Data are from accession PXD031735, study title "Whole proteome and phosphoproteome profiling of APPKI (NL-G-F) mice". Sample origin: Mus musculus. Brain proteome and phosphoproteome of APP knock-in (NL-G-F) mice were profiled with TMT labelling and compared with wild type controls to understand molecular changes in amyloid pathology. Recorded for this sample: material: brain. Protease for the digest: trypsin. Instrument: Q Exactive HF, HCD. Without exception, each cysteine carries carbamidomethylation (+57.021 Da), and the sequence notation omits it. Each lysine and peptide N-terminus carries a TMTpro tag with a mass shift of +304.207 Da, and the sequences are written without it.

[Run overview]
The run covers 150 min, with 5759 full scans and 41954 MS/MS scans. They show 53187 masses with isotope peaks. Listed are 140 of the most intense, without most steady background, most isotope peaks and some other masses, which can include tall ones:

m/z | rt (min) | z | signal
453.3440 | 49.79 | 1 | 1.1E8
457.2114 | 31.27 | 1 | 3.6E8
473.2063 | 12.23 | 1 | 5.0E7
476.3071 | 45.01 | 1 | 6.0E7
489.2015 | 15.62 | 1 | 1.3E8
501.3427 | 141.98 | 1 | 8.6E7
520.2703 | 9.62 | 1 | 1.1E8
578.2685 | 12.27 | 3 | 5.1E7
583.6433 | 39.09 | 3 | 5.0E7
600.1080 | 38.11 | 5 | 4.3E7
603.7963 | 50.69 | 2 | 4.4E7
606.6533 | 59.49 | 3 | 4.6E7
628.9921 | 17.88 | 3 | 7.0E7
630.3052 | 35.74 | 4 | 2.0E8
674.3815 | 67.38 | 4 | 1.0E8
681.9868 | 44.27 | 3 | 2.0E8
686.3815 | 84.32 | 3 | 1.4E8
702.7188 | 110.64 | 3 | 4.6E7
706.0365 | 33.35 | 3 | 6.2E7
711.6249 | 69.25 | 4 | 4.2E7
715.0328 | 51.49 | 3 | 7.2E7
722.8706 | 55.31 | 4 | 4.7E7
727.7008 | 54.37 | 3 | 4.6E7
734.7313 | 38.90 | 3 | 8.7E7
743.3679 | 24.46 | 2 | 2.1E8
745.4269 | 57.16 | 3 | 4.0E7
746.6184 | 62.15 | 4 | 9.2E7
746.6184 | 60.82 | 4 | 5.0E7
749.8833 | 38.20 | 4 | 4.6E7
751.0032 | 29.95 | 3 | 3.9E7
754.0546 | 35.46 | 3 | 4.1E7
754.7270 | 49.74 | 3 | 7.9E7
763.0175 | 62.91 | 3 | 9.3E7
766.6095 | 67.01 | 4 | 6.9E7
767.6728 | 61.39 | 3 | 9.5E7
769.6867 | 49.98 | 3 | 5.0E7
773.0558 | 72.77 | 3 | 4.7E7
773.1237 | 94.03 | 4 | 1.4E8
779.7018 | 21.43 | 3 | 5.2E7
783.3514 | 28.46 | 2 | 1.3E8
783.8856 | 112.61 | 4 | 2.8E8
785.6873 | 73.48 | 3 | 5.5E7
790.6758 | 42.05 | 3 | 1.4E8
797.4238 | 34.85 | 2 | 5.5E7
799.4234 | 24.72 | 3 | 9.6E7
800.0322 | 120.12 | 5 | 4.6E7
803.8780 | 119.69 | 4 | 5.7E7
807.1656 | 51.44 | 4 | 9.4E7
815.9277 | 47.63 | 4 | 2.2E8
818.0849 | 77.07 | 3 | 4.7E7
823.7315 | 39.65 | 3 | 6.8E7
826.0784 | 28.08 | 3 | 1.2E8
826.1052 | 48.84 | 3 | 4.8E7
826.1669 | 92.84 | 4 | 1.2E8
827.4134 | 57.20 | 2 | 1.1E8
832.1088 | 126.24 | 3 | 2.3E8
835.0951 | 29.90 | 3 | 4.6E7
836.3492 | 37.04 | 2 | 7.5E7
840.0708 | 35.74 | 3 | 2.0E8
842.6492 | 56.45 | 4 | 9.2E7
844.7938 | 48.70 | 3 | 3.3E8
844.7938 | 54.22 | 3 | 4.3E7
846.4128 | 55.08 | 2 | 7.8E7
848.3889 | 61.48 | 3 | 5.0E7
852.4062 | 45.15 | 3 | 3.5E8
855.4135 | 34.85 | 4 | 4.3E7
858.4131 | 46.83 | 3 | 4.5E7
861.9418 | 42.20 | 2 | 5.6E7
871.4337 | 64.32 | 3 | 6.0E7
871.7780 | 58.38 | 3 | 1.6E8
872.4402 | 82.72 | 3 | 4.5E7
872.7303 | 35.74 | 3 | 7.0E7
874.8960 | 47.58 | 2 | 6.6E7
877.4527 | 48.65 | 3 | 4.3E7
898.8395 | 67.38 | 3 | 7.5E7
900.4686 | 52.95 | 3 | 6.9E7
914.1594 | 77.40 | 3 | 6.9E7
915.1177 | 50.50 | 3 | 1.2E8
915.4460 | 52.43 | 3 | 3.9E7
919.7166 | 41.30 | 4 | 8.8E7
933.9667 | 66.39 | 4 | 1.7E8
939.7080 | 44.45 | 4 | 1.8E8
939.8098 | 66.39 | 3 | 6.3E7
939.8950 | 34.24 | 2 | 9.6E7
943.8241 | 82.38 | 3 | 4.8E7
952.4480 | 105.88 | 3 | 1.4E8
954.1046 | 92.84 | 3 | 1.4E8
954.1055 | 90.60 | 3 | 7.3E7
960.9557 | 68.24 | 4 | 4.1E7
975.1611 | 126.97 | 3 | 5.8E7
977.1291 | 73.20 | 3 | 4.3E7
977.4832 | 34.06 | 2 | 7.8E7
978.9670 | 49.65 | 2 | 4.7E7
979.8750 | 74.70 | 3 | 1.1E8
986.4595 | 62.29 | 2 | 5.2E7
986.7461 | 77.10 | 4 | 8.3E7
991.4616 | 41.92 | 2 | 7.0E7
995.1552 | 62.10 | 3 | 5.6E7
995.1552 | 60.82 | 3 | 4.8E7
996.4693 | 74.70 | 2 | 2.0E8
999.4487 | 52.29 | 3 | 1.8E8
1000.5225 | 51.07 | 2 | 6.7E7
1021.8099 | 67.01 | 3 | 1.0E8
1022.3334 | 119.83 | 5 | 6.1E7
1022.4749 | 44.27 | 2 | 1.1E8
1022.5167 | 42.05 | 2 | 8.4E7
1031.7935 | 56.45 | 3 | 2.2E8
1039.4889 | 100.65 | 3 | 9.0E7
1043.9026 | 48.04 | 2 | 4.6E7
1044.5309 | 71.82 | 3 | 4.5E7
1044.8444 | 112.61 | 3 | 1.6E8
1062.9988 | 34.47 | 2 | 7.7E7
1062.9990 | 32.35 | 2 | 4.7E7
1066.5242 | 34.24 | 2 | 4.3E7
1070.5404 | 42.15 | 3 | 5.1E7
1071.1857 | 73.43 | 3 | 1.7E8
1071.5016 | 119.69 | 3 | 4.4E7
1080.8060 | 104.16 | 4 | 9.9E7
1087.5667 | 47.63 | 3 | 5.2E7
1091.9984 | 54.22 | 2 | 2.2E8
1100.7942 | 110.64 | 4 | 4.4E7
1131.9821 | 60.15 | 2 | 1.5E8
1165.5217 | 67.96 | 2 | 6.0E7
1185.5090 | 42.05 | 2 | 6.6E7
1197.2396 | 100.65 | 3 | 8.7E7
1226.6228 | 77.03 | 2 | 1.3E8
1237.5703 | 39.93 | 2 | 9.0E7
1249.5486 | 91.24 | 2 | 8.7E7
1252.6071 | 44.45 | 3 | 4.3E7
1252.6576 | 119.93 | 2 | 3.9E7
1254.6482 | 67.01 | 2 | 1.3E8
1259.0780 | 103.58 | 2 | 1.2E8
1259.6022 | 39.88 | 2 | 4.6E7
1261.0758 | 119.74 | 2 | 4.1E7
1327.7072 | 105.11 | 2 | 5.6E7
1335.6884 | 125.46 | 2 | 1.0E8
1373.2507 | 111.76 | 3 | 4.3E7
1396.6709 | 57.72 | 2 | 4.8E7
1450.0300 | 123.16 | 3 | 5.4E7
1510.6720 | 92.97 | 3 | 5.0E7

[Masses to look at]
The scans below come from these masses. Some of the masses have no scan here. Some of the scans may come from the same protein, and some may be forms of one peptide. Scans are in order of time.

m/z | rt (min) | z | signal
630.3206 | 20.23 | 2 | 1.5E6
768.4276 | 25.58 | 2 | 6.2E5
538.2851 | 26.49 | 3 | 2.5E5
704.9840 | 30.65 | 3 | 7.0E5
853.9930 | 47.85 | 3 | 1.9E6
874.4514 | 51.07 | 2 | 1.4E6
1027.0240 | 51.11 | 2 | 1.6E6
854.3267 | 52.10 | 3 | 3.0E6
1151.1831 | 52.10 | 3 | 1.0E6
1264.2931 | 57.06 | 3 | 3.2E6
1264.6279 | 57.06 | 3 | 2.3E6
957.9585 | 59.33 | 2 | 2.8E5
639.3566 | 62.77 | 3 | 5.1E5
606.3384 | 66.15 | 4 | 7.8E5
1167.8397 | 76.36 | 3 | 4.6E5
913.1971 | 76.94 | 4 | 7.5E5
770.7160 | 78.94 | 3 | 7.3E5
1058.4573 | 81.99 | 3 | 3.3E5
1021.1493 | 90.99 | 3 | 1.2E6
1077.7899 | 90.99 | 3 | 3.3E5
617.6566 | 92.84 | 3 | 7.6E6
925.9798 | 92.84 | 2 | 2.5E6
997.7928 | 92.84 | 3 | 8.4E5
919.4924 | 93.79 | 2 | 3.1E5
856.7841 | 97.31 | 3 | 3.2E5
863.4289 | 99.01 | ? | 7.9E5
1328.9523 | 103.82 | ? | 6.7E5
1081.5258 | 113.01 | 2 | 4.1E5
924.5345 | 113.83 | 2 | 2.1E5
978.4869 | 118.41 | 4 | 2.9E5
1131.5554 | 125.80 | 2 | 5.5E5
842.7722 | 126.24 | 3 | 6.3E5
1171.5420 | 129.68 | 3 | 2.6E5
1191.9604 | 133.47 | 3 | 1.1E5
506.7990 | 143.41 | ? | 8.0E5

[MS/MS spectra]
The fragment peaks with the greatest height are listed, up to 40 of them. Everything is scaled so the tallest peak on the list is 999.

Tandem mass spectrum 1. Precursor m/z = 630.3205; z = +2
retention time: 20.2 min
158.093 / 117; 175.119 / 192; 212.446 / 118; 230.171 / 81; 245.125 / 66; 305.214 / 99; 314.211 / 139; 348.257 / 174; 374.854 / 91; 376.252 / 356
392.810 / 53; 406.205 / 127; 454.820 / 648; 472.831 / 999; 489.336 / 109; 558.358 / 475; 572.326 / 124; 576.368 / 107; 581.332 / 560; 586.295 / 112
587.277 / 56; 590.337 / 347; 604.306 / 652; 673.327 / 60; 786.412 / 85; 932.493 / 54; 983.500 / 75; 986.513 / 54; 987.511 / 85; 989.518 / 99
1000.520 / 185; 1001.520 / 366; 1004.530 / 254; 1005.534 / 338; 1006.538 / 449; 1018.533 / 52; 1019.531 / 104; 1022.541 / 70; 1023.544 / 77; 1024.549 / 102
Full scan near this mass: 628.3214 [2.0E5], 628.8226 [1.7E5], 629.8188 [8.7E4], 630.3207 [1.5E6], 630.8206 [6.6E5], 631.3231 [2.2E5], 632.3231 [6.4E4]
Assigned peaks: y1 = 175.119 | y4 = 406.205 | y6 = 604.306 | b1 = 376.252 | b2 = 489.336 | y1-17 = 158.093 | y2-17 = 245.125 | y6-18 = 586.295 | y6-17 = 587.277 | y7-98 = 673.327 | y8-98 = 786.412 | b3-98 = 558.358 | a1 = 348.257 | precursor-98(2+) = 581.332 | whole tag = 305.214
Potential peptides:
- ALS(+79.97)PTGSSR: high, 99%
From: Protein unc-13 homolog A (Unc13a, Q4KUS2)

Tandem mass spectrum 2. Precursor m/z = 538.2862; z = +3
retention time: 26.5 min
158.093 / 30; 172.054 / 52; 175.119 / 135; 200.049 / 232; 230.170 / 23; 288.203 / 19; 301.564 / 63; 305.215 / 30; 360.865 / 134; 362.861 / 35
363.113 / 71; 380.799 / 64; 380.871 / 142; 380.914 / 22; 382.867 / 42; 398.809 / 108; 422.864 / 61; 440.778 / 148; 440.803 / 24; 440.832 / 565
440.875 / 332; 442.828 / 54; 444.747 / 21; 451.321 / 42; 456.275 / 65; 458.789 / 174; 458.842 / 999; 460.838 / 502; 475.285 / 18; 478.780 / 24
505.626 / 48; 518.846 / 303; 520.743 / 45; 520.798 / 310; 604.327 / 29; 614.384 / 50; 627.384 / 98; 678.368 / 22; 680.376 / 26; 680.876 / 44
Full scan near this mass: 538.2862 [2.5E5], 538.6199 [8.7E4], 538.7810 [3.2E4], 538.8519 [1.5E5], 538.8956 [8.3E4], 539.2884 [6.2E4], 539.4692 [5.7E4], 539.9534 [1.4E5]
Assigned peaks: y1 = 175.119 | y5 = 627.384 | y7(2+) = 456.275 | y8(2+) = 520.798 | y1-17 = 158.093 | b2-98 = 475.285 | b3-98 = 604.327 | b5-98(2+) = 444.747 | precursor-98(3+) = 505.626 | whole tag = 305.215
Potential peptides:
- ST(+79.97)EQRPLLER: low, 50%
- S(+79.97)TEQRPLLER: low, 40%
Localization is not certain.
From: Regulating synaptic membrane exocytosis 2 (Rims2, D9HP81)

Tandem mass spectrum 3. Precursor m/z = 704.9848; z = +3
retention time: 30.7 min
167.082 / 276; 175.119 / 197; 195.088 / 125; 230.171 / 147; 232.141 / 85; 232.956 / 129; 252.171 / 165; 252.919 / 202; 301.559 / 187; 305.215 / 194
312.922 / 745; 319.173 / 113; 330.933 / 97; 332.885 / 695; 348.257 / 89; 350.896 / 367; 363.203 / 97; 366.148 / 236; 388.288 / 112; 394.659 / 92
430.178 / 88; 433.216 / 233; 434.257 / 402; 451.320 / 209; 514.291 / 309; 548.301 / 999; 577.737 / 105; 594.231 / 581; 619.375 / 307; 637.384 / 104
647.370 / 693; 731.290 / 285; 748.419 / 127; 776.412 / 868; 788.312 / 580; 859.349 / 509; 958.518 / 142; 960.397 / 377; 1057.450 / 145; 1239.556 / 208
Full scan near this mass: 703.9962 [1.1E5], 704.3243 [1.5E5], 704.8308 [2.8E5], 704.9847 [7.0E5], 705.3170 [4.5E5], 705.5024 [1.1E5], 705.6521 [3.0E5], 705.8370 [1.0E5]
Assigned peaks: y1 = 175.119 | y2 = 232.141 | y3 = 319.173 | y5 = 594.231 | y6 = 731.290 | y6(2+) = 366.148 | y7 = 788.312 | y7(2+) = 394.659 | y8 = 859.349 | y8(2+) = 430.178 | y9 = 960.397 | y10 = 1057.450 | b1 = 434.257 | b2 = 548.301 | b3 = 647.370 | b4 = 776.412 | y12-98 = 1239.556 | b6-98 = 958.518 | a3 = 619.375 | a4 = 748.419 | int GH = 195.088 | whole tag = 305.215
Potential peptides:
- ENVELS(+79.97)PTAGHCN(+0.98)SGR: fairly high, 90%
From: Neurofibromin (Nf1, Q04690)

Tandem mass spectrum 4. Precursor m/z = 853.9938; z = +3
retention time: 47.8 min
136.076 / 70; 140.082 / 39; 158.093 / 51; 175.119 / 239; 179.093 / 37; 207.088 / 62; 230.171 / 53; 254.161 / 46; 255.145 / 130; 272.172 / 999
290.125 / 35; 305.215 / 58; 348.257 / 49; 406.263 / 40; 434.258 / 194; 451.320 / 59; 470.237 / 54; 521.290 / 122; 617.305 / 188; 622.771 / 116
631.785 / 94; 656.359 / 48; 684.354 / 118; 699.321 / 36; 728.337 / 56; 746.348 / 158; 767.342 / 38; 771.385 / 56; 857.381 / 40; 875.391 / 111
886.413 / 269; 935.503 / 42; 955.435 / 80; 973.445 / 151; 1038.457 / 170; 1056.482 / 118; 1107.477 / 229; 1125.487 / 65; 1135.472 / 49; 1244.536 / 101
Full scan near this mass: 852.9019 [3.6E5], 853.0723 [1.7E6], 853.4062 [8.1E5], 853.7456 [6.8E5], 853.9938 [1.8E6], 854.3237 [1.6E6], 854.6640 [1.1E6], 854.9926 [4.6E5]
Assigned peaks: y1 = 175.119 | y2 = 272.172 | b1 = 434.258 | b2 = 521.290 | b3 = 684.354 | b4 = 771.385 | b5 = 886.413 | y1-17 = 158.093 | y2-18 = 254.161 | y2-17 = 255.145 | y4-98 = 470.237 | y5-98 = 617.305 | y6-98 = 746.348 | y7-98 = 875.391 | y8-98 = 1038.457 | y9-98 = 1125.487 | b6-98 = 955.435 | a1 = 406.263 | a3 = 656.359 | imm. Y = 136.076 | whole tag = 305.215
Potential peptides:
- ESYSDS(+79.97)M(+15.99)HSYEEFS(+79.97)EPR: fairly high, 90%
- ESYSDSM(+15.99)HS(+79.97)YEEFS(+79.97)EPR: very low, 5%
Localization is not certain.
From: Protein unc-13 homolog A (Unc13a, Q4KUS2)

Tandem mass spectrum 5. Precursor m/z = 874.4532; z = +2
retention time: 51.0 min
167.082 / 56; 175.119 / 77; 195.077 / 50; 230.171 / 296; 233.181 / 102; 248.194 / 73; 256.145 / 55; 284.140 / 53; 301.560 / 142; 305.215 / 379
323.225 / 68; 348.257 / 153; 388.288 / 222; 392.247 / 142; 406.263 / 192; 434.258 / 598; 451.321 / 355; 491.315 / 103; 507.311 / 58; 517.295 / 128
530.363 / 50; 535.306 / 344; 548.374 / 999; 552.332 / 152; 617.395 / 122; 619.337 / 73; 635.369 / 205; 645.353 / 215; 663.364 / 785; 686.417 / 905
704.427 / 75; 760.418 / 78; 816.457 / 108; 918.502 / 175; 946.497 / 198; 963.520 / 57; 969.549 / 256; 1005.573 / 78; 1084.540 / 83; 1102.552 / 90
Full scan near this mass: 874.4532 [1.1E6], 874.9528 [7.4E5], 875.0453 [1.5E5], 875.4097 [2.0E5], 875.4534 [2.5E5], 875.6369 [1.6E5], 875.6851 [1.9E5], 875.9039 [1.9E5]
Assigned peaks: y1 = 451.321 | y2 = 548.374 | b1 = 434.258 | b2 = 535.306 | b3 = 663.364 | b4 = 760.418 | b5 = 946.497 | y2-18 = 530.363 | y3-98 = 617.395 | y4-98 = 704.427 | b2-18 = 517.295 | b3-18 = 645.353 | b7-98 = 1102.552 | a1 = 406.263 | a2 = 507.311 | a3 = 635.369 | a5 = 918.502 | int PW-28 = 256.145 | int PW = 284.140 | whole tag = 305.215
Potential peptides:
- ETQPWSS(+79.97)PK: fairly high, 95%
From: Neurofibromin (Nf1, Q04690)

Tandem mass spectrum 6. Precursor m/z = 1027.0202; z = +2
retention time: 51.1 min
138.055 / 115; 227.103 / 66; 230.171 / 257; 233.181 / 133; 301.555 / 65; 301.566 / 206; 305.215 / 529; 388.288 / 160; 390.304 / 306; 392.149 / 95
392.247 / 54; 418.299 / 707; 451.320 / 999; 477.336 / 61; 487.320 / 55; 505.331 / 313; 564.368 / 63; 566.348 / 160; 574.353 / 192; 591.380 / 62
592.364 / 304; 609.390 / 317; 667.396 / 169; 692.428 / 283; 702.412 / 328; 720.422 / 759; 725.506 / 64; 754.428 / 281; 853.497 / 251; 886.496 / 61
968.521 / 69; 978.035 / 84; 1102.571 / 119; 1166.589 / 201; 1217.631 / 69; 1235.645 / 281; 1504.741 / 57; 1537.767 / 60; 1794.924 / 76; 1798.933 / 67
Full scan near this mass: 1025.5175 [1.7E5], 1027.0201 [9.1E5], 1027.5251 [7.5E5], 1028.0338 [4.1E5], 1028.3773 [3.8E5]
Assigned peaks: y1 = 451.320 | y2 = 566.348 | y3 = 667.396 | y4 = 754.428 | y5 = 853.497 | y6 = 968.521 | b1 = 418.299 | b2 = 505.331 | b3 = 592.364 | b4 = 720.422 | y9-98 = 1235.645 | y12-98 = 1537.767 | b2-18 = 487.320 | b3-18 = 574.353 | b4-18 = 702.412 | b6-98 = 886.496 | b8-98 = 1102.571 | b12-98 = 1504.741 | a1 = 390.304 | a2 = 477.336 | a3 = 564.368 | a4 = 692.428 | precursor-98(2+) = 978.035 | whole tag = 305.215
Potential peptides:
- LSSQPS(+79.97)TDVSTDK: medium, 80%
- LSSQPST(+79.97)DVSTDK: very low, 15%
Localization is not certain.
From: Biorientation of chromosomes in cell division protein 1-like 1 (Bod1l, E9Q6J5)

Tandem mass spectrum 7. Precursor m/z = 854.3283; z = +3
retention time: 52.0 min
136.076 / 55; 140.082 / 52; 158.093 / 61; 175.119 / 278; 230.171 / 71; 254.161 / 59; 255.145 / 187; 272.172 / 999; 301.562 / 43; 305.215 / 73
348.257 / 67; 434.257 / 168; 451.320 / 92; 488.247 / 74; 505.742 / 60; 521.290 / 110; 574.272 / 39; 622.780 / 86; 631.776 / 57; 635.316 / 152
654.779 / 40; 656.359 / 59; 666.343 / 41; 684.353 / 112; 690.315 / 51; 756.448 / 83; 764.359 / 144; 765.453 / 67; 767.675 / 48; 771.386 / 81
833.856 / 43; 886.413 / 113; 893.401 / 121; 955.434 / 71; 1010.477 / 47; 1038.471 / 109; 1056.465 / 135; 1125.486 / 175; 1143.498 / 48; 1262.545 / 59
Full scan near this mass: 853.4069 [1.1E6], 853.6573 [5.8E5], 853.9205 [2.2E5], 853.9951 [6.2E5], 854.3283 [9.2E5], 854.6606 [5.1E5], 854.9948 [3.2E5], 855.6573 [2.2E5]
Assigned peaks: y1 = 175.119 | y2 = 272.172 | y4 = 488.247 | y5 = 635.316 | y6 = 764.359 | y7 = 893.401 | y8 = 1056.465 | b1 = 434.257 | b2 = 521.290 | b3 = 684.353 | b4 = 771.386 | b5 = 886.413 | y1-17 = 158.093 | y2-18 = 254.161 | y2-17 = 255.145 | y9-98 = 1125.486 | y10-98 = 1262.545 | y10-98(2+) = 631.776 | b3-18 = 666.343 | b6-98 = 955.434 | a3 = 656.359 | imm. Y = 136.076 | whole tag = 305.215
Potential peptides:
- ESYSDS(+79.97)M(+15.99)HS(+79.97)YEEFSEPR isolated at M+1: high, 99%
From: Protein unc-13 homolog A (Unc13a, Q4KUS2)

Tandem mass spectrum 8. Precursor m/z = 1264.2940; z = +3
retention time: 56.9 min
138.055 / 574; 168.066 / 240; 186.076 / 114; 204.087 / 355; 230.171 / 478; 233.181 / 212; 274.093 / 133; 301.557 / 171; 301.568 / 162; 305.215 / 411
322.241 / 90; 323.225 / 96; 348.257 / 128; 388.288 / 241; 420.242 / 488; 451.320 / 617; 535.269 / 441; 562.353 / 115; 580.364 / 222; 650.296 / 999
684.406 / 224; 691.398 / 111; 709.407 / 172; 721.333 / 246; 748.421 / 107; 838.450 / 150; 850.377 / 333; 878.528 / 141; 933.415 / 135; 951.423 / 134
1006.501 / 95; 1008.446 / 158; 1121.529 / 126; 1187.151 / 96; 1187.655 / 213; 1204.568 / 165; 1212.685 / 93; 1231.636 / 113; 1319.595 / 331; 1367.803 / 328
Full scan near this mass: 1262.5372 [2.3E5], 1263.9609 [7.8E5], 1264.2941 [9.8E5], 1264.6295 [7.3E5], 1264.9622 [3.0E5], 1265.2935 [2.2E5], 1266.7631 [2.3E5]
Assigned peaks: y1 = 451.320 | y2 = 580.364 | y3 = 709.407 | y4 = 838.450 | y6 = 1367.803 | y6(2+) = 684.406 | y12(2+) = 1187.151 | b1 = 420.242 | b2 = 535.269 | b3 = 650.296 | b4 = 721.333 | b5 = 850.377 | b6 = 951.423 | b7 = 1008.446 | b8 = 1121.529 | y2-18 = 562.353 | y3-18 = 691.398 | b6-18 = 933.415 | b9-98 = 1204.568 | b10-98 = 1319.595 | int GEEK = 748.421 | whole tag = 305.215 | y12(2+) iso1 = 1187.655
Potential peptides:
- DDDAETGLT(+79.97)DGEEKEEPKEEEK isolated at M+1: high, 99%
From: Synaptotagmin-1 (Syt1, P46096)

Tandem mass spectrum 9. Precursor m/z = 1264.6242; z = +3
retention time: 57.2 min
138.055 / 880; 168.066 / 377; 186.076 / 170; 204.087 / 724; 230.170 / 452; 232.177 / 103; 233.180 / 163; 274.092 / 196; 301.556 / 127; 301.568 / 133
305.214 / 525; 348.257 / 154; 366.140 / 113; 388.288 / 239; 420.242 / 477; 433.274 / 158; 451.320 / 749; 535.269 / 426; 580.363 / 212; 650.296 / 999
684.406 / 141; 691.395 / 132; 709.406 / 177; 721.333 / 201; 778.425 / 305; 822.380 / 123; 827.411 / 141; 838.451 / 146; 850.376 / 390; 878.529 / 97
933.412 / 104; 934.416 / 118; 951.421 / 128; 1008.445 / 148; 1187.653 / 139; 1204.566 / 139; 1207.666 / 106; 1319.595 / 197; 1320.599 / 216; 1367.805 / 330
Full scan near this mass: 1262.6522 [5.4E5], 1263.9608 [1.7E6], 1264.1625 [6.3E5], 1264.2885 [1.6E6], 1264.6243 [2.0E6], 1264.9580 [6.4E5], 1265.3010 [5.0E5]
Assigned peaks: y1 = 451.320 | y2 = 580.363 | y3 = 709.406 | y4 = 838.451 | y6 = 1367.805 | y6(2+) = 684.406 | b1 = 420.242 | b2 = 535.269 | b3 = 650.296 | b4 = 721.333 | b5 = 850.376 | b6 = 951.421 | b7 = 1008.445 | y3-18 = 691.395 | b6-18 = 933.412 | b9-98 = 1204.566 | b10-98 = 1319.595 | a5 = 822.380 | whole tag = 305.214 | b6-18 iso1 = 934.416 | b10-98 iso1 = 1320.599
Potential peptides:
- DDDAETGLT(+79.97)DGEEKEEPKEEEK isolated at M+2: high, 99%
From: Synaptotagmin-1 (Syt1, P46096)

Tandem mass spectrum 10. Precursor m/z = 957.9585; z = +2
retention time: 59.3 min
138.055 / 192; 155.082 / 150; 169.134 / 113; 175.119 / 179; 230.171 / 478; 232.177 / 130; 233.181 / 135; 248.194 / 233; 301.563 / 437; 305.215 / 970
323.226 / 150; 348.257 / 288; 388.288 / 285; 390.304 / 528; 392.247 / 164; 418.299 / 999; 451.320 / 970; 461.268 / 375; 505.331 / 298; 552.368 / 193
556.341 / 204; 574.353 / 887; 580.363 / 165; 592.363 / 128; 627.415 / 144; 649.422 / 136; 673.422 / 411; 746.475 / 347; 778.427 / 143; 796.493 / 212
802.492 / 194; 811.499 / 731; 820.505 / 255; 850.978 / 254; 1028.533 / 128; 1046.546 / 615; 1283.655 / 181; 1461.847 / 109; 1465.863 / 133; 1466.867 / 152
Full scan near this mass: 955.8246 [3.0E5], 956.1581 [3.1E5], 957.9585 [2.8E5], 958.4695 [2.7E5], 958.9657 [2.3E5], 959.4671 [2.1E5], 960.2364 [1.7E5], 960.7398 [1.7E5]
Assigned peaks: y1 = 451.320 | y2 = 580.363 | b1 = 418.299 | b2 = 505.331 | y4-98 = 778.427 | y7-98 = 1046.546 | b3-98 = 574.353 | b4-98 = 673.422 | a1 = 390.304 | whole tag = 305.215
Potential peptides:
- ISS(+79.97)VPGNS(+79.97)EEK: high, 98%
From: G protein-activated inward rectifier potassium channel 1 (Kcnj3, P63250)

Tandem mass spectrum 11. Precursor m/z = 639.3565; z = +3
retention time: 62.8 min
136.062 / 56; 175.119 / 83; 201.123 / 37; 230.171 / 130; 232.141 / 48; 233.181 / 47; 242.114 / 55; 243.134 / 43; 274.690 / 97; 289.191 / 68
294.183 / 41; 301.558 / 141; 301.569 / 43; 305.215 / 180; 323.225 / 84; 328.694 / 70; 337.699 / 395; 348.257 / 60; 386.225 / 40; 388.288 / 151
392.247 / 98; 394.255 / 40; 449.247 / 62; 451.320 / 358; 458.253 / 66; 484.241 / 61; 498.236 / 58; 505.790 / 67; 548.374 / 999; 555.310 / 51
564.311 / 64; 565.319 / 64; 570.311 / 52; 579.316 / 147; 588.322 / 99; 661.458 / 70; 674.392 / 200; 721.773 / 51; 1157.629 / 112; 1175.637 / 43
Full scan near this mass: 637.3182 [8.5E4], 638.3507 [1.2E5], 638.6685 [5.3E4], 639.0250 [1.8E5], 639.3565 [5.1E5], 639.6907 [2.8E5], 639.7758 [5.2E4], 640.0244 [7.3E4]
Assigned peaks: y1 = 451.320 | y2 = 548.374 | y2(2+) = 274.690 | y3 = 661.458 | b3-18(2+) = 294.183 | b4-98 = 674.392 | b4-98(2+) = 337.699 | b5-98(2+) = 386.225 | b7-98(2+) = 458.253 | b7-18(2+) = 498.236 | b9-98 = 1157.629 | b9-98(2+) = 579.316 | int SL = 201.123 | int PGS = 242.114 | int LE = 243.134 | int PGSLE = 484.241 | whole tag = 305.215
Potential peptides:
- RGSS(+79.97)PGSLEIPK: low, 55%
- RGS(+79.97)SPGSLEIPK: low, 45%
Localization is not certain.
From: Ral GTPase-activating protein subunit alpha-1 (Ralgapa1, Q6GYP7)

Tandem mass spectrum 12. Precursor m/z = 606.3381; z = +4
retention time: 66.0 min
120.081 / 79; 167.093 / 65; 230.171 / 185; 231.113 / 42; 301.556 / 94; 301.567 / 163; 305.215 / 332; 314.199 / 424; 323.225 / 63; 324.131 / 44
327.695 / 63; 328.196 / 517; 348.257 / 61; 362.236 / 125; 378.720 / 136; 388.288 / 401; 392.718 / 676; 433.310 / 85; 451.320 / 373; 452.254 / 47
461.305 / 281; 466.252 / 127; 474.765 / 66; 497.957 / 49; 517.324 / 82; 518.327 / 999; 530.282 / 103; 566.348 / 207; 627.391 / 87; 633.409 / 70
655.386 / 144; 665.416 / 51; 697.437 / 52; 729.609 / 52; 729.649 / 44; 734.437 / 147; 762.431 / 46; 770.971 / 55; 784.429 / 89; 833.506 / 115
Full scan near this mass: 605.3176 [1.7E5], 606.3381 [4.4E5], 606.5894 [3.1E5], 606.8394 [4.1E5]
Assigned peaks: y1 = 451.320 | y2 = 566.348 | y3 = 665.416 | b1 = 362.236 | b2 = 461.305 | b3 = 518.327 | b4 = 655.386 | b4(2+) = 328.196 | b5 = 784.429 | b5(2+) = 392.718 | b6(2+) = 466.252 | b7(2+) = 530.282 | b8(3+) = 497.957 | y4-98 = 734.437 | y5-98 = 833.506 | y6-98(2+) = 633.409 | y7-98(2+) = 697.437 | y8-98(2+) = 770.971 | a2 = 433.310 | a4 = 627.391 | int GHE = 324.131 | imm. F = 120.081 | whole tag = 305.215
Potential peptides:
- GVGHEFQKVS(+79.97)VDK: high, 99%
From: Ral GTPase-activating protein subunit alpha-1 (Ralgapa1, Q6GYP7)

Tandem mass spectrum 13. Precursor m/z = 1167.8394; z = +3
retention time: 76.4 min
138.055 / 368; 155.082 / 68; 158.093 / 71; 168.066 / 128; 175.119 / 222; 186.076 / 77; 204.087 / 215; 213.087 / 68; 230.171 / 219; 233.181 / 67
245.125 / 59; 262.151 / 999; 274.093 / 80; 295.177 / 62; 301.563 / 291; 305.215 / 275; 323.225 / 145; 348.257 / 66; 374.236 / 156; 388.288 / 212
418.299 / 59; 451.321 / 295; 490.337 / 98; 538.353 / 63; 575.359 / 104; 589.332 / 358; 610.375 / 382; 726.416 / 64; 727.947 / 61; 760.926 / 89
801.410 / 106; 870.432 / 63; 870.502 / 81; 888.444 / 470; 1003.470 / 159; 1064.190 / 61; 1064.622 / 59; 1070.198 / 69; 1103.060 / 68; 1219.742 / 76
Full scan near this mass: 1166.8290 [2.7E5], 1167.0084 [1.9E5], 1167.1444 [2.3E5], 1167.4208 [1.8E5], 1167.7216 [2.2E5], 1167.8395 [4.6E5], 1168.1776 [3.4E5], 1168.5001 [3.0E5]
Assigned peaks: y1 = 175.119 | y2 = 262.151 | y5 = 589.332 | y7 = 801.410 | y8 = 888.444 | y9 = 1003.470 | b2 = 575.359 | b5 = 1219.742 | b5(2+) = 610.375 | y1-17 = 158.093 | y2-17 = 245.125 | y8-18 = 870.432 | b7-98(2+) = 726.416 | int PD = 213.087 | whole tag = 305.215
Potential peptides:
- NRKPDYS(+79.97)S(+79.97)S(+79.97)EEELDDSPDVLDSR: medium, 70%
- NRKPDY(+79.97)SS(+79.97)S(+79.97)EEELDDSPDVLDSR: very low, 5%
- NRKPDY(+79.97)S(+79.97)SS(+79.97)EEELDDSPDVLDSR: very low, 5%
- NRKPDY(+79.97)S(+79.97)S(+79.97)SEEELDDSPDVLDSR: very low, 5%
Localization is not certain.
From: Biorientation of chromosomes in cell division protein 1-like 1 (Bod1l, E9Q6J5)

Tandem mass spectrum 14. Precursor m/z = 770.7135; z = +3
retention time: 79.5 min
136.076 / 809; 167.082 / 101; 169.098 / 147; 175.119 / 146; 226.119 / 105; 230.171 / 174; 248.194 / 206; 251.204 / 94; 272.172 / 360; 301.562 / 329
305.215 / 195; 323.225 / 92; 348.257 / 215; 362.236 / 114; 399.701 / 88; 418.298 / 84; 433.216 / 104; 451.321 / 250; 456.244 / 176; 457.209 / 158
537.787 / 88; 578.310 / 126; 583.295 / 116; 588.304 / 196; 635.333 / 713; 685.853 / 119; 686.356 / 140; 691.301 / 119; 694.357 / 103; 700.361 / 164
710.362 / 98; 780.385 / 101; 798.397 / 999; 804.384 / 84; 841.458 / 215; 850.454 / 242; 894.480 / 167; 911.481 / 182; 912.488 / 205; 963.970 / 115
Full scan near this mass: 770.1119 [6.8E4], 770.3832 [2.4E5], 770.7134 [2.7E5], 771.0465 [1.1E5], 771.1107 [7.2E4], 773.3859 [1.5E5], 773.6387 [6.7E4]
Assigned peaks: y1 = 175.119 | y2 = 272.172 | y9 = 912.488 | b1 = 362.236 | b3 = 578.310 | b4 = 635.333 | b5 = 798.397 | b6 = 911.481 | y9-18 = 894.480 | b5-18 = 780.385 | int PA = 169.098 | imm. Y = 136.076 | whole tag = 305.215
Potential peptides:
- GSEGYLAAT(+79.97)YPAVGQTSPR isolated at M+1: low, 45%
- GSEGYLAATYPAVGQTS(+79.97)PR isolated at M+1: very low, 25%
- GSEGYLAATY(+79.97)PAVGQTSPR isolated at M+1: very low, 25%
Localization is not certain.
From: Neurofibromin (Nf1, Q04690)

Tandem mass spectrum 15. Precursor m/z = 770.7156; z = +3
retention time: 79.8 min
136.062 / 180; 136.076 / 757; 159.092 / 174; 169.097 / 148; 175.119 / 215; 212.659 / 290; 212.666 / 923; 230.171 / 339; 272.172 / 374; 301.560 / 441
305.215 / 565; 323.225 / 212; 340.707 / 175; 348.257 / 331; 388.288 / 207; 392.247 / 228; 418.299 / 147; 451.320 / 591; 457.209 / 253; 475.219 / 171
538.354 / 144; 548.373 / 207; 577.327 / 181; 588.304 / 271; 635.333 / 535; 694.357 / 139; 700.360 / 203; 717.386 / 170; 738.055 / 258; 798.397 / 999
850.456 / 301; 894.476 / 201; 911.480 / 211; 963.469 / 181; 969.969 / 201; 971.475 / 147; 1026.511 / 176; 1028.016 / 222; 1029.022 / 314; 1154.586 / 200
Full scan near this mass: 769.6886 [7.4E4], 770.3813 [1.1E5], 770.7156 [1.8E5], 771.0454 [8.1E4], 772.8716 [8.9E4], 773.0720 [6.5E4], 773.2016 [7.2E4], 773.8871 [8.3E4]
Assigned peaks: y1 = 175.119 | y2 = 272.172 | b4 = 635.333 | b5 = 798.397 | b6 = 911.480 | y9-98 = 894.476 | imm. Y = 136.076 | whole tag = 305.215
Potential peptides:
- GSEGYLAATYPAVGQTS(+79.97)PR isolated at M+1: medium, 70%
- GSEGYLAATY(+79.97)PAVGQTSPR isolated at M+1: very low, 5%
- GSEGYLAATYPAVGQT(+79.97)SPR isolated at M+1: very low, 5%
Localization is not certain.
From: Neurofibromin (Nf1, Q04690)

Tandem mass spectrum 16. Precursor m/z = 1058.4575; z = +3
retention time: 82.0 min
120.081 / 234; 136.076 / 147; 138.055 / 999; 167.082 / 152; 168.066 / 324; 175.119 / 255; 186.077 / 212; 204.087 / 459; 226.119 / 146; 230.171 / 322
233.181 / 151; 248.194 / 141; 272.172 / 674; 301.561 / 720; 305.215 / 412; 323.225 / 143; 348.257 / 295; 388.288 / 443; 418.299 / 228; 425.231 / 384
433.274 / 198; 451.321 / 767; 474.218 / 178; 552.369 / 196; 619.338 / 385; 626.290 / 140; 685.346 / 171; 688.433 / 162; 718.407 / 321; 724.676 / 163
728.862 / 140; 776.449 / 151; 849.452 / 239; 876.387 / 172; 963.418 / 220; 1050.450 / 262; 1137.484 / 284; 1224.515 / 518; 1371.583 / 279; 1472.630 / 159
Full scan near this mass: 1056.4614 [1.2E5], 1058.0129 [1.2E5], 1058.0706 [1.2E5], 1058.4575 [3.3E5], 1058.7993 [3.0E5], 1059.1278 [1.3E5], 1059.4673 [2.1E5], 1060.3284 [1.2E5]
Assigned peaks: y1 = 175.119 | y6 = 626.290 | y8 = 876.387 | y9 = 963.418 | y10 = 1050.450 | y11 = 1137.484 | y12 = 1224.515 | y13 = 1371.583 | y14 = 1472.630 | b5(2+) = 474.218 | b5-98 = 849.452 | b5-98(2+) = 425.231 | b12-98(2+) = 728.862 | imm. F = 120.081 | imm. Y = 136.076 | whole tag = 305.215
Potential peptides:
- RGS(+79.97)FDATGSGFSM(+15.99)TFSSSSYSSSGYGR: fairly high, 90%
From: Plectin (Plec, Q9QXS1)

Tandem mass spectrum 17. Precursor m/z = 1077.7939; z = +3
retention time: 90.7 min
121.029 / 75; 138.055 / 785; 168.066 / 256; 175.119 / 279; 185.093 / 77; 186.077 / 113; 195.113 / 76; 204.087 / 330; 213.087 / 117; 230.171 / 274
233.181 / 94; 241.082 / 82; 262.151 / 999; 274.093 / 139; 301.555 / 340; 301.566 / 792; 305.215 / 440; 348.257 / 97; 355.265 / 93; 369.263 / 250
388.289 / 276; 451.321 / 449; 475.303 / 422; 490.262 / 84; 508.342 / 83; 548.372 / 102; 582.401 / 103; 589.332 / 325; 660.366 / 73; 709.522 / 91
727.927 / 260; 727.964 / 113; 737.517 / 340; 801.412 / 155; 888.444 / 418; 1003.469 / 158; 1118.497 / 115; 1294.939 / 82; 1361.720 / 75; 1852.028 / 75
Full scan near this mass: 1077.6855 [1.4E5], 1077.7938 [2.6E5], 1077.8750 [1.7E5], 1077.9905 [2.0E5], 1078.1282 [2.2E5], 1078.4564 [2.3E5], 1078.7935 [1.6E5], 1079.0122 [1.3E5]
Assigned peaks: y1 = 175.119 | y2 = 262.151 | y4 = 490.262 | y5 = 589.332 | y7 = 801.412 | y8 = 888.444 | y9 = 1003.469 | y10 = 1118.497 | b1 = 737.517 | b1(2+) = 369.263 | b3(2+) = 475.303 | a1 = 709.522 | whole tag = 305.215
Potential peptides:
- KPDYS(+79.97)S(+79.97)S(+79.97)EEELDDSPDVLDSR: very low, 25%
- KPDY(+79.97)SS(+79.97)S(+79.97)EEELDDSPDVLDSR: very low, 25%
- KPDY(+79.97)S(+79.97)SS(+79.97)EEELDDSPDVLDSR: very low, 20%
- KPDY(+79.97)S(+79.97)S(+79.97)SEEELDDSPDVLDSR: very low, 20%
Localization is not certain.
From: Biorientation of chromosomes in cell division protein 1-like 1 (Bod1l, E9Q6J5)

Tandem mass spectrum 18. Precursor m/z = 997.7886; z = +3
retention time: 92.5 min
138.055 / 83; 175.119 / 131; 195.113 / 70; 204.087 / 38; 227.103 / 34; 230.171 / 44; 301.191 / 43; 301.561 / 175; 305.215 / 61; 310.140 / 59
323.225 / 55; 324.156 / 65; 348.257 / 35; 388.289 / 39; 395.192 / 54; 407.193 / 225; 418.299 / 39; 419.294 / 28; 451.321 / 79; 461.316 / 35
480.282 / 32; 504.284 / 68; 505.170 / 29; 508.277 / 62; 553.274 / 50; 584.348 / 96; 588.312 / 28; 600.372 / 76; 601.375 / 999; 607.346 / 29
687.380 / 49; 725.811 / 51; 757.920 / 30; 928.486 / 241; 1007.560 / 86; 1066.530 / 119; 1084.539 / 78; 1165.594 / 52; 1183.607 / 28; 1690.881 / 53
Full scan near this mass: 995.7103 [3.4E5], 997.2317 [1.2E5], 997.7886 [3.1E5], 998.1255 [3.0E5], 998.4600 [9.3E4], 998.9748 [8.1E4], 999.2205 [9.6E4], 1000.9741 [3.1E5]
Assigned peaks: y1 = 175.119 | y5 = 588.312 | y6 = 687.380 | y9 = 928.486 | b1 = 461.316 | y11-98 = 1084.539 | y12-98 = 1183.607 | y17-98 = 1690.881 | b3-98 = 601.375 | b3-98(2+) = 301.191 | b7-98(2+) = 553.274 | int PP = 195.113 | int PE = 227.103 | int PPE = 324.156 | int PPEA = 395.192 | int T(+79.97)PPE = 505.170 | int PPEAL = 508.277 | int PPEALV = 607.346 | whole tag = 305.215
Potential peptides:
- RGT(+79.97)PPET(+79.97)PPEALVSS(+79.97)PGSVVQADR: medium, 80%
- RGT(+79.97)PPET(+79.97)PPEALVS(+79.97)SPGSVVQADR: very low, 10%
Localization is not certain.
From: AP-4 complex accessory subunit RUSC1 (Rusc1, Q8BG26)

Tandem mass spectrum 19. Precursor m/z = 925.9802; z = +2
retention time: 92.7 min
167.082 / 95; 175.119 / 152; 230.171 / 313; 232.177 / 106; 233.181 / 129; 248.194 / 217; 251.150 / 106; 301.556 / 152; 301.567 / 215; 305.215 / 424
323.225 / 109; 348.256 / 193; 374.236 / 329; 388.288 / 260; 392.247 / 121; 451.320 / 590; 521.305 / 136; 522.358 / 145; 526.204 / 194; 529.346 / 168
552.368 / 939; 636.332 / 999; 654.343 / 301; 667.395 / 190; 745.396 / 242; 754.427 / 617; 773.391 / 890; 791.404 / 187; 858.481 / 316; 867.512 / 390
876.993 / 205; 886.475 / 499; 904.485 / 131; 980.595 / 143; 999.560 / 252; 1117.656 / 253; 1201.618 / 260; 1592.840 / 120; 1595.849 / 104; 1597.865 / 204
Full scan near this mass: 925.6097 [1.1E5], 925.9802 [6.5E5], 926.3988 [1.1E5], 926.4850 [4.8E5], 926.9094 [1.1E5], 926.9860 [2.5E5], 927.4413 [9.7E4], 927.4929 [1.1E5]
Assigned peaks: y1 = 451.320 | y2 = 552.368 | y3 = 667.395 | y4 = 754.427 | y5 = 867.512 | y6 = 980.595 | y7 = 1117.656 | b2-98 = 521.305 | b3-98 = 636.332 | b4-98 = 773.391 | b5-98 = 886.475 | b6-98 = 999.560 | b8-98 = 1201.618 | precursor-98(2+) = 876.993 | int HL = 251.150 | whole tag = 305.215
Potential peptides:
- S(+79.97)FDHLISDTK: high, 99%
From: Neurofibromin (Nf1, Q04690)

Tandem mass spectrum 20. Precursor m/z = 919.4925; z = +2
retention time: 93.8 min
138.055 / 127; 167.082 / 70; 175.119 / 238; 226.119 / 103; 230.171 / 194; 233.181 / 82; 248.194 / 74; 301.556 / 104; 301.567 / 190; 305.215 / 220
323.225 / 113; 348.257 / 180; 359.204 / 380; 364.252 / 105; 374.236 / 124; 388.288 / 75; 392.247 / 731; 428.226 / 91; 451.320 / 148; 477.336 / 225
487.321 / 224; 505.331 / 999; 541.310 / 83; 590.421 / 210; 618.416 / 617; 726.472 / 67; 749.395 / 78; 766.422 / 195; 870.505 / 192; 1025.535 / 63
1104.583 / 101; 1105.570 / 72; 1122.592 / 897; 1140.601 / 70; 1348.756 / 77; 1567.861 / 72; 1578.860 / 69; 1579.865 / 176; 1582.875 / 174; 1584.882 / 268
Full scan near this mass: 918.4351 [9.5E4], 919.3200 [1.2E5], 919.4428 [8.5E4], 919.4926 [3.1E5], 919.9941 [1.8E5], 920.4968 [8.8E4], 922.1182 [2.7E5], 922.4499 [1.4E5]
Assigned peaks: y1 = 175.119 | y3 = 359.204 | b1 = 392.247 | b2 = 505.331 | b3 = 618.416 | y4-98 = 428.226 | y5-98 = 541.310 | y7-98 = 766.422 | y10-98 = 1025.535 | y11-98 = 1122.592 | y13-98 = 1348.756 | b2-18 = 487.321 | a1 = 364.252 | a2 = 477.336 | a3 = 590.421 | precursor-98(2+) = 870.505 | int PQ = 226.119 | whole tag = 305.215
Potential peptides:
- SLIPSATPQLS(+79.97)PSR: high, 98%
From: Proline rich 36 (Prr36, E9PV26)

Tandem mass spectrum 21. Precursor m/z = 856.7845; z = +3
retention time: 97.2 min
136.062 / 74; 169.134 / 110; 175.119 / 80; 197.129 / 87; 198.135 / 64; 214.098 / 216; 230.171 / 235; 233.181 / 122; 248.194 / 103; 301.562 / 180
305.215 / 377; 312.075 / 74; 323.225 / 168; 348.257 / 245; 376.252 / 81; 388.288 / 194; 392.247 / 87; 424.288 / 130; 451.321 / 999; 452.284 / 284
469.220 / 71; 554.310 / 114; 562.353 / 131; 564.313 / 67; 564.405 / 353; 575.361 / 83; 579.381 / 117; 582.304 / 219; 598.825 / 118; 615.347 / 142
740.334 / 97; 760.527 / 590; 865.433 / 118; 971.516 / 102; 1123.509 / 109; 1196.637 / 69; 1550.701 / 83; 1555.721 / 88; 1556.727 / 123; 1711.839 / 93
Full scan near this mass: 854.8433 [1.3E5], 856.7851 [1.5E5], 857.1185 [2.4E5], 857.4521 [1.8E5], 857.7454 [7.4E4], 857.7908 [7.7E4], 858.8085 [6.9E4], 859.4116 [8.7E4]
Assigned peaks: y1 = 451.321 | y2 = 564.405 | y4 = 760.527 | b1 = 452.284 | b2 = 615.347 | b5 = 971.516 | b6(2+) = 564.313 | b7-98 = 1196.637 | b7-98(2+) = 598.825 | a1 = 424.288 | int PV-28 = 169.134 | int PV = 197.129 | whole tag = 305.215
Potential peptides:
- FYLQDRS(+79.97)PSQSDPVLK: fairly high, 95%
From: Glyoxalase domain-containing protein 4 (Glod4, Q9CPV4)

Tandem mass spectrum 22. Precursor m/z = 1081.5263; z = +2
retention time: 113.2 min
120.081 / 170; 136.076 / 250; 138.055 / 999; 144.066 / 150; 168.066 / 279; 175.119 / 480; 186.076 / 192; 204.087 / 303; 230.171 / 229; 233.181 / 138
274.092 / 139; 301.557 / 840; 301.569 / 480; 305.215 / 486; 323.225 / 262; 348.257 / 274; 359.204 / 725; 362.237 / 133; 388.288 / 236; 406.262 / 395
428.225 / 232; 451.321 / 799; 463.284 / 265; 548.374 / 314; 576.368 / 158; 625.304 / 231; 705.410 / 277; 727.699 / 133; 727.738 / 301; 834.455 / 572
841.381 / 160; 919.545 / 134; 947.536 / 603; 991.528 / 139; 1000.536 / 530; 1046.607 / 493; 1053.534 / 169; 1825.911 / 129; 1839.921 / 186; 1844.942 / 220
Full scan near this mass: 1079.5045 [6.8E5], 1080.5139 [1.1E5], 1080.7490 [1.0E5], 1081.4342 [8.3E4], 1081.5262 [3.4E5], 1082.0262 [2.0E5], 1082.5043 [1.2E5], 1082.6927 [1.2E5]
Assigned peaks: y1 = 175.119 | y3 = 359.204 | b1 = 406.262 | b2 = 463.284 | b3 = 576.368 | b4 = 705.410 | b5 = 834.455 | b6 = 947.536 | b7 = 1046.607 | y4-98 = 428.225 | y14-18(2+) = 841.381 | a3 = 548.374 | a6 = 919.545 | whole tag = 305.215
Potential peptides:
- TGLEELVLSEM(+15.99)NS(+79.97)PSR: fairly high, 95%
- TGLEELVLS(+79.97)EM(+15.99)NSPSR: very low, 5%
Localization is not certain.
From: GRIP1-associated protein 1 (Gripap1, Q8VD04)

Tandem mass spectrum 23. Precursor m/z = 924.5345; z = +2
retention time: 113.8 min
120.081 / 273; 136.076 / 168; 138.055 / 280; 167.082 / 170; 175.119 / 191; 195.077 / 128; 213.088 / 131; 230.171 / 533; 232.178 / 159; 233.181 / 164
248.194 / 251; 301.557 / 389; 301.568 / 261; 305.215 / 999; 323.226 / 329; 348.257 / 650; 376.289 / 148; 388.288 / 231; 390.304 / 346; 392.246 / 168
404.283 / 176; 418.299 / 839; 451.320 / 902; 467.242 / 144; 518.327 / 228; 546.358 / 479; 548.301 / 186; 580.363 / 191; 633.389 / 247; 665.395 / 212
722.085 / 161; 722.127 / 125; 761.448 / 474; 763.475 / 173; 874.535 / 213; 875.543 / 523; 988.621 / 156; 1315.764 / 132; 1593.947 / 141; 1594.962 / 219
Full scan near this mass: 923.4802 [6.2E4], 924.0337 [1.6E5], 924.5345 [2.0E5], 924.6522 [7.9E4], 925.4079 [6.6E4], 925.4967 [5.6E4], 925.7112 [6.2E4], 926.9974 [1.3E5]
Assigned peaks: y1 = 451.320 | y2 = 580.363 | b1 = 418.299 | b2 = 546.358 | b3 = 633.389 | b4 = 761.448 | b5 = 874.535 | a1 = 390.304 | whole tag = 305.215 | b5 iso1 = 875.543
Potential peptides:
- LQSQLLS(+79.97)IEK isolated at M+1: high, 98%
From: Dynamin-1 (Dnm1, P39053) (or a close relative)

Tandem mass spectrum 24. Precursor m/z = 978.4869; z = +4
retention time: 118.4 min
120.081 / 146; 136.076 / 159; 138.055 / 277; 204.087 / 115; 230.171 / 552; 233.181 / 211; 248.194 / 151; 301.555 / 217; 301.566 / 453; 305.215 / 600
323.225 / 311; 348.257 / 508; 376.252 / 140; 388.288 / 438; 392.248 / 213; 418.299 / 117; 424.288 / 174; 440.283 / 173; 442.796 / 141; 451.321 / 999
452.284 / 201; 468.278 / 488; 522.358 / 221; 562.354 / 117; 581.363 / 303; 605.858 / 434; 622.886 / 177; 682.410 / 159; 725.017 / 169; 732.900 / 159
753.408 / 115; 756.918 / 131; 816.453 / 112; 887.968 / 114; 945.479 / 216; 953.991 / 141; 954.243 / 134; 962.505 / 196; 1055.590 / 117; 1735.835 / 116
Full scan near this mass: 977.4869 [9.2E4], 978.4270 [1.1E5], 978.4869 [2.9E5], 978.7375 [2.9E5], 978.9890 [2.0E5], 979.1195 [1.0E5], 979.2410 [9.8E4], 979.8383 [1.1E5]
Assigned peaks: y1 = 451.321 | b1 = 452.284 | b2(2+) = 442.796 | b6(2+) = 605.858 | b9(2+) = 756.918 | b11(2+) = 887.968 | b12(2+) = 945.479 | y2-18 = 562.354 | y8-98(2+) = 622.886 | y11-98(2+) = 816.453 | y13-98(2+) = 962.505 | a1 = 424.288 | precursor-98(4+) = 953.991 | imm. F = 120.081 | imm. Y = 136.076 | whole tag = 305.215 | precursor-98(4+) iso1 = 954.243
Potential peptides:
- FKGPGDTSNFDDYEEEEIRVS(+79.97)INEK: fairly high, 90%
From: cAMP-dependent protein kinase catalytic subunit alpha (Prkaca, P05132)

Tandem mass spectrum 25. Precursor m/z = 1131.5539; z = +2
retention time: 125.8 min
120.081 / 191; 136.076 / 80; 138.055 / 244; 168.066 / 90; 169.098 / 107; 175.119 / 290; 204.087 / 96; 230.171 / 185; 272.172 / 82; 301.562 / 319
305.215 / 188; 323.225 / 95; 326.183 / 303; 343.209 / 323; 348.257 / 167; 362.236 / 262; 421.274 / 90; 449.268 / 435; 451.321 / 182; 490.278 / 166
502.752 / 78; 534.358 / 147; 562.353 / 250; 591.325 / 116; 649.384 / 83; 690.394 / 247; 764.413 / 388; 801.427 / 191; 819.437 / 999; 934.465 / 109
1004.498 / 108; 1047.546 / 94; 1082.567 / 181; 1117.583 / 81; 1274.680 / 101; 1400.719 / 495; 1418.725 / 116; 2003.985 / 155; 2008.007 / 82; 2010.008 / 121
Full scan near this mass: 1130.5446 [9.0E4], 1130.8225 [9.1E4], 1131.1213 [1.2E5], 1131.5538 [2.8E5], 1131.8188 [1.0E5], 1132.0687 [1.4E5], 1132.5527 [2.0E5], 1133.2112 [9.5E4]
Assigned peaks: y1 = 175.119 | y3 = 343.209 | y4 = 490.278 | y5 = 591.325 | y6 = 690.394 | y7 = 819.437 | y8 = 934.465 | y9 = 1047.546 | y11 = 1274.680 | b1 = 362.236 | b2 = 449.268 | b3 = 562.353 | b4 = 649.384 | b5 = 764.413 | y3-17 = 326.183 | y7-18 = 801.427 | y13-98 = 1400.719 | b8-98 = 1004.498 | b9-98 = 1117.583 | a2 = 421.274 | a3 = 534.358 | precursor-98(2+) = 1082.567 | int PA = 169.098 | imm. F = 120.081 | whole tag = 305.215
Potential peptides:
- GSISDGS(+79.97)NILDEVTFPAR: high, 99%
From: Membrane protein MLC1 (Mlc1, Q8VHK5)

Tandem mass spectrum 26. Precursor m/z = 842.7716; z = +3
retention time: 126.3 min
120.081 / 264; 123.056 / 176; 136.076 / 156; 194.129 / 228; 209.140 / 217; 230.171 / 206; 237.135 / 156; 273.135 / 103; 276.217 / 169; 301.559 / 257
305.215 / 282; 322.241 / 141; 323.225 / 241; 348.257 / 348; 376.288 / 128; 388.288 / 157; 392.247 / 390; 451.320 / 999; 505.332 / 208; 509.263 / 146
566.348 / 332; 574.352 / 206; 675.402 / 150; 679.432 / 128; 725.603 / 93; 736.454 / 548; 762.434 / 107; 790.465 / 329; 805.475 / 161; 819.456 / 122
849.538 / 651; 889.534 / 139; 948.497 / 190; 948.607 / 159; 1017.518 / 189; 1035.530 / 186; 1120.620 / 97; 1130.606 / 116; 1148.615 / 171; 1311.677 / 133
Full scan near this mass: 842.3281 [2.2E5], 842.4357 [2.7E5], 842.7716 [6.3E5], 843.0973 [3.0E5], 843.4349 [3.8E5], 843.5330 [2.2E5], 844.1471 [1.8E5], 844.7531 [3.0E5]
Assigned peaks: b6 = 948.497 | b7 = 1035.530 | b7-18 = 1017.518 | imm. F = 120.081 | imm. Y = 136.076 | whole tag = 305.215
Potential peptides:
- NPDLGFSDYAAAQLRQYHR: low, 45%
- FYM(+15.99)VSYYERSHRIAVGAR isolated at M+1: very low, 15%
The evidence is split between these peptides.
From: Pre-mRNA-splicing factor SYF2 (Syf2, Q9D198), if the peptide is right

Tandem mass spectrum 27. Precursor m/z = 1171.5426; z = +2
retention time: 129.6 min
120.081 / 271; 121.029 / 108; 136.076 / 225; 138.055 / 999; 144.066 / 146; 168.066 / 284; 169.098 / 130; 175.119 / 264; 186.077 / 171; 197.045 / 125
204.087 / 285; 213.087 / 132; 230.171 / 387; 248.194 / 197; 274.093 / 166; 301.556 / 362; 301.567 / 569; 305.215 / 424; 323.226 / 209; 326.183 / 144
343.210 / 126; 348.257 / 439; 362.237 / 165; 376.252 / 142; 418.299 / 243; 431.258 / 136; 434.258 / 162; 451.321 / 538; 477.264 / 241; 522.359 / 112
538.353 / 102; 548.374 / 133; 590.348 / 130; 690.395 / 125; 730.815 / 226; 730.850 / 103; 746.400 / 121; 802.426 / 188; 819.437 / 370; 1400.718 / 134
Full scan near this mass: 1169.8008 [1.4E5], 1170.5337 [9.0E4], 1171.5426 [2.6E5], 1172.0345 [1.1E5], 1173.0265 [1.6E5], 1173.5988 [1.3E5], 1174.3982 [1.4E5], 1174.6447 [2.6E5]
Relative to scan 25, the neutral mass is about 79.98 Da heavier. The peaks in common include that scan's b1, y1, y3, y6 and y7.
Assigned peaks: y1 = 175.119 | y3 = 343.210 | y6 = 690.395 | y7 = 819.437 | b1 = 362.237 | y3-17 = 326.183 | y13-98 = 1400.718 | b2-98 = 431.258 | b5-98 = 746.400 | imm. F = 120.081 | whole tag = 305.215
Potential peptides:
- GS(+79.97)ISDGS(+79.97)NILDEVTFPAR: medium, 80%
- GSIS(+79.97)DGS(+79.97)NILDEVTFPAR: very low, 10%
Localization is not certain.
From: Membrane protein MLC1 (Mlc1, Q8VHK5)

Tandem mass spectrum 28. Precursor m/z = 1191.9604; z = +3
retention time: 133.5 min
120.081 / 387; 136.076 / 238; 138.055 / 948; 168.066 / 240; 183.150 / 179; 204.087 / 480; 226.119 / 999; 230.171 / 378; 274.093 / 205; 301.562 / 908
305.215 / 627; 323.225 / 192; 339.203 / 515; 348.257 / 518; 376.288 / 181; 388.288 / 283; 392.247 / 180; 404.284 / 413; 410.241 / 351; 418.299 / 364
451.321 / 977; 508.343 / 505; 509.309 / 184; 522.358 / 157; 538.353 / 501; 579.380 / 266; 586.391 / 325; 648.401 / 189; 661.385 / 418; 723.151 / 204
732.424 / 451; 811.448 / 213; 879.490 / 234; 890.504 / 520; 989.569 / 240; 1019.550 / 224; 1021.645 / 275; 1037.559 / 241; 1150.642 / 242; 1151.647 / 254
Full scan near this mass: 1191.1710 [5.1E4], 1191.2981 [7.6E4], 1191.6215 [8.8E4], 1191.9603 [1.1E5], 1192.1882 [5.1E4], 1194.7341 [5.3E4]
Assigned peaks: y1 = 451.321 | y2 = 508.343 | y3 = 579.380 | b1 = 418.299 | b3 = 661.385 | b4 = 732.424 | b5 = 879.490 | b7 = 1037.559 | b8 = 1150.642 | y4-98 = 648.401 | y7-98 = 890.504 | y8-98 = 989.569 | b7-18 = 1019.550 | int LPQ = 339.203 | int PQIA = 410.241 | int PQIAV = 509.309 | imm. F = 120.081 | whole tag = 305.215 | b8 iso1 = 1151.647
Potential peptides:
- LQDAFSAIGQNADLDLPQIAVVGGQS(+79.97)AGK isolated at M+2: low, 55%
- LQDAFSAIGQN(+0.98)ADLDLPQIAVVGGQS(+79.97)AGK isolated at M+1: very low, 25%
- LQDAFSAIGQNADLDLPQ(+0.98)IAVVGGQS(+79.97)AGK isolated at M+1: very low, 5%
Either deamidation, or the instrument picked a heavier isotope.
From: Dynamin-1 (Dnm1, P39053)

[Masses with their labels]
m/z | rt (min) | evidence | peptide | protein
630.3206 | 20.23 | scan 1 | ALS(+79.97)PTGSSR | Unc13a
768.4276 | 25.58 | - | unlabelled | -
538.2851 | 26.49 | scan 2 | ST(+79.97)EQRPLLER (site uncertain) | Rims2
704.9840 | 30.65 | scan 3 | ENVELS(+79.97)PTAGHCN(+0.98)SGR | Nf1
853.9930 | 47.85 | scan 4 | ESYSDS(+79.97)M(+15.99)HSYEEFS(+79.97)EPR (site uncertain) | Unc13a
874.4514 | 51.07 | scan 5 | ETQPWSS(+79.97)PK | Nf1
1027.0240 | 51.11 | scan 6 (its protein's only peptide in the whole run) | LSSQPS(+79.97)TDVSTDK (site uncertain) | Bod1l (rests on one peptide)
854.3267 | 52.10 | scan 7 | ESYSDS(+79.97)M(+15.99)HS(+79.97)YEEFSEPR isolated at M+1 | Unc13a
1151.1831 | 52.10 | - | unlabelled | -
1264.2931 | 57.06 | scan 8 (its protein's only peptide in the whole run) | DDDAETGLT(+79.97)DGEEKEEPKEEEK isolated at M+1 | Syt1 (rests on one peptide)
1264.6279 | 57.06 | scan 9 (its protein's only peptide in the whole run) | DDDAETGLT(+79.97)DGEEKEEPKEEEK isolated at M+2 | Syt1 (rests on one peptide)
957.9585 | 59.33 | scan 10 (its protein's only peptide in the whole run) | ISS(+79.97)VPGNS(+79.97)EEK | Kcnj3 (rests on one peptide)
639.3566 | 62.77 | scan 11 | RGSS(+79.97)PGSLEIPK (site uncertain) | Ralgapa1
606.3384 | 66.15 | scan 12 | GVGHEFQKVS(+79.97)VDK | Ralgapa1
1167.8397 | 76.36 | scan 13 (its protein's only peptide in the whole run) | NRKPDYS(+79.97)S(+79.97)S(+79.97)EEELDDSPDVLDSR (site uncertain) | Bod1l (rests on one peptide)
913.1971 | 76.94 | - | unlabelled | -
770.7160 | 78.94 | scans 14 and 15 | GSEGYLAATYPAVGQTS(+79.97)PR isolated at M+1 (site uncertain) | Nf1
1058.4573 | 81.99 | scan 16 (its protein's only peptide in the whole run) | RGS(+79.97)FDATGSGFSM(+15.99)TFSSSSYSSSGYGR | Plec (rests on one peptide)
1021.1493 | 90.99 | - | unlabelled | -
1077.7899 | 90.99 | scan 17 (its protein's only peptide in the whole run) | KPDYS(+79.97)S(+79.97)S(+79.97)EEELDDSPDVLDSR (site uncertain) | Bod1l (rests on one peptide)
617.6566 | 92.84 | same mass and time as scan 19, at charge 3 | S(+79.97)FDHLISDTK | Nf1
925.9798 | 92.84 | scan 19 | S(+79.97)FDHLISDTK | Nf1
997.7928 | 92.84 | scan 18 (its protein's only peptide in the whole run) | RGT(+79.97)PPET(+79.97)PPEALVSS(+79.97)PGSVVQADR (site uncertain) | Rusc1 (rests on one peptide)
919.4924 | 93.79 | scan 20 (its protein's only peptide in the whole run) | SLIPSATPQLS(+79.97)PSR | Prr36 (rests on one peptide)
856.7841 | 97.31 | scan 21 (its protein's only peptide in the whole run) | FYLQDRS(+79.97)PSQSDPVLK | Glod4 (rests on one peptide)
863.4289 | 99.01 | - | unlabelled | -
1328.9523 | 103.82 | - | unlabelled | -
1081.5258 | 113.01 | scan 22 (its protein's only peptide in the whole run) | TGLEELVLSEM(+15.99)NS(+79.97)PSR (site uncertain) | Gripap1 (rests on one peptide)
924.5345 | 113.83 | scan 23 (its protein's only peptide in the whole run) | LQSQLLS(+79.97)IEK isolated at M+1 | Dnm1 (or a close relative) (rests on one peptide)
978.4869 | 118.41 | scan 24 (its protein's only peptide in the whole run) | FKGPGDTSNFDDYEEEEIRVS(+79.97)INEK | Prkaca (rests on one peptide)
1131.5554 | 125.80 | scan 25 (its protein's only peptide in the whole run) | GSISDGS(+79.97)NILDEVTFPAR | Mlc1 (rests on one peptide)
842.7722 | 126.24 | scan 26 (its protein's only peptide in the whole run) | NPDLGFSDYAAAQLRQYHR (only a guess) | Syf2, if the peptide is right (rests on one peptide)
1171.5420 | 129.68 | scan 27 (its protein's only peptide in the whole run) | GS(+79.97)ISDGS(+79.97)NILDEVTFPAR (site uncertain) | Mlc1 (rests on one peptide)
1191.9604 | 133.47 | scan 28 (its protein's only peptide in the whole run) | LQDAFSAIGQNADLDLPQIAVVGGQS(+79.97)AGK isolated at M+2 (uncertain) | Dnm1 (rests on one peptide)
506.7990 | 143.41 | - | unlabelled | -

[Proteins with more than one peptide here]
- Scans 1, 4 and 7: 2 peptides of Protein unc-13 homolog A (Unc13a, Q4KUS2). These scans cover residues 236-261 of its 1712 residues.
- Scans 3, 5, 14, 15 and 19: 4 peptides of Neurofibromin (Nf1, Q04690). These scans cover residues 2492-2519, 2545-2554 and 2799-2814 of its 2841 residues.
- Scans 6, 13 and 17: 3 peptides of Biorientation of chromosomes in cell division protein 1-like 1 (Bod1l, E9Q6J5). These scans cover residues 235-247 and 2708-2730 of its 3032 residues.
- Scans 11 and 12: 2 peptides of Ral GTPase-activating protein subunit alpha-1 (Ralgapa1, Q6GYP7). These scans cover residues 701-713 and 857-868 of its 2035 residues.
- Scans 23 and 28: 2 peptides of Dynamin-1 (Dnm1, P39053). These scans cover residues 16-44 and 300-309 of its 867 residues. 1 of the peptides could also come from a close relative.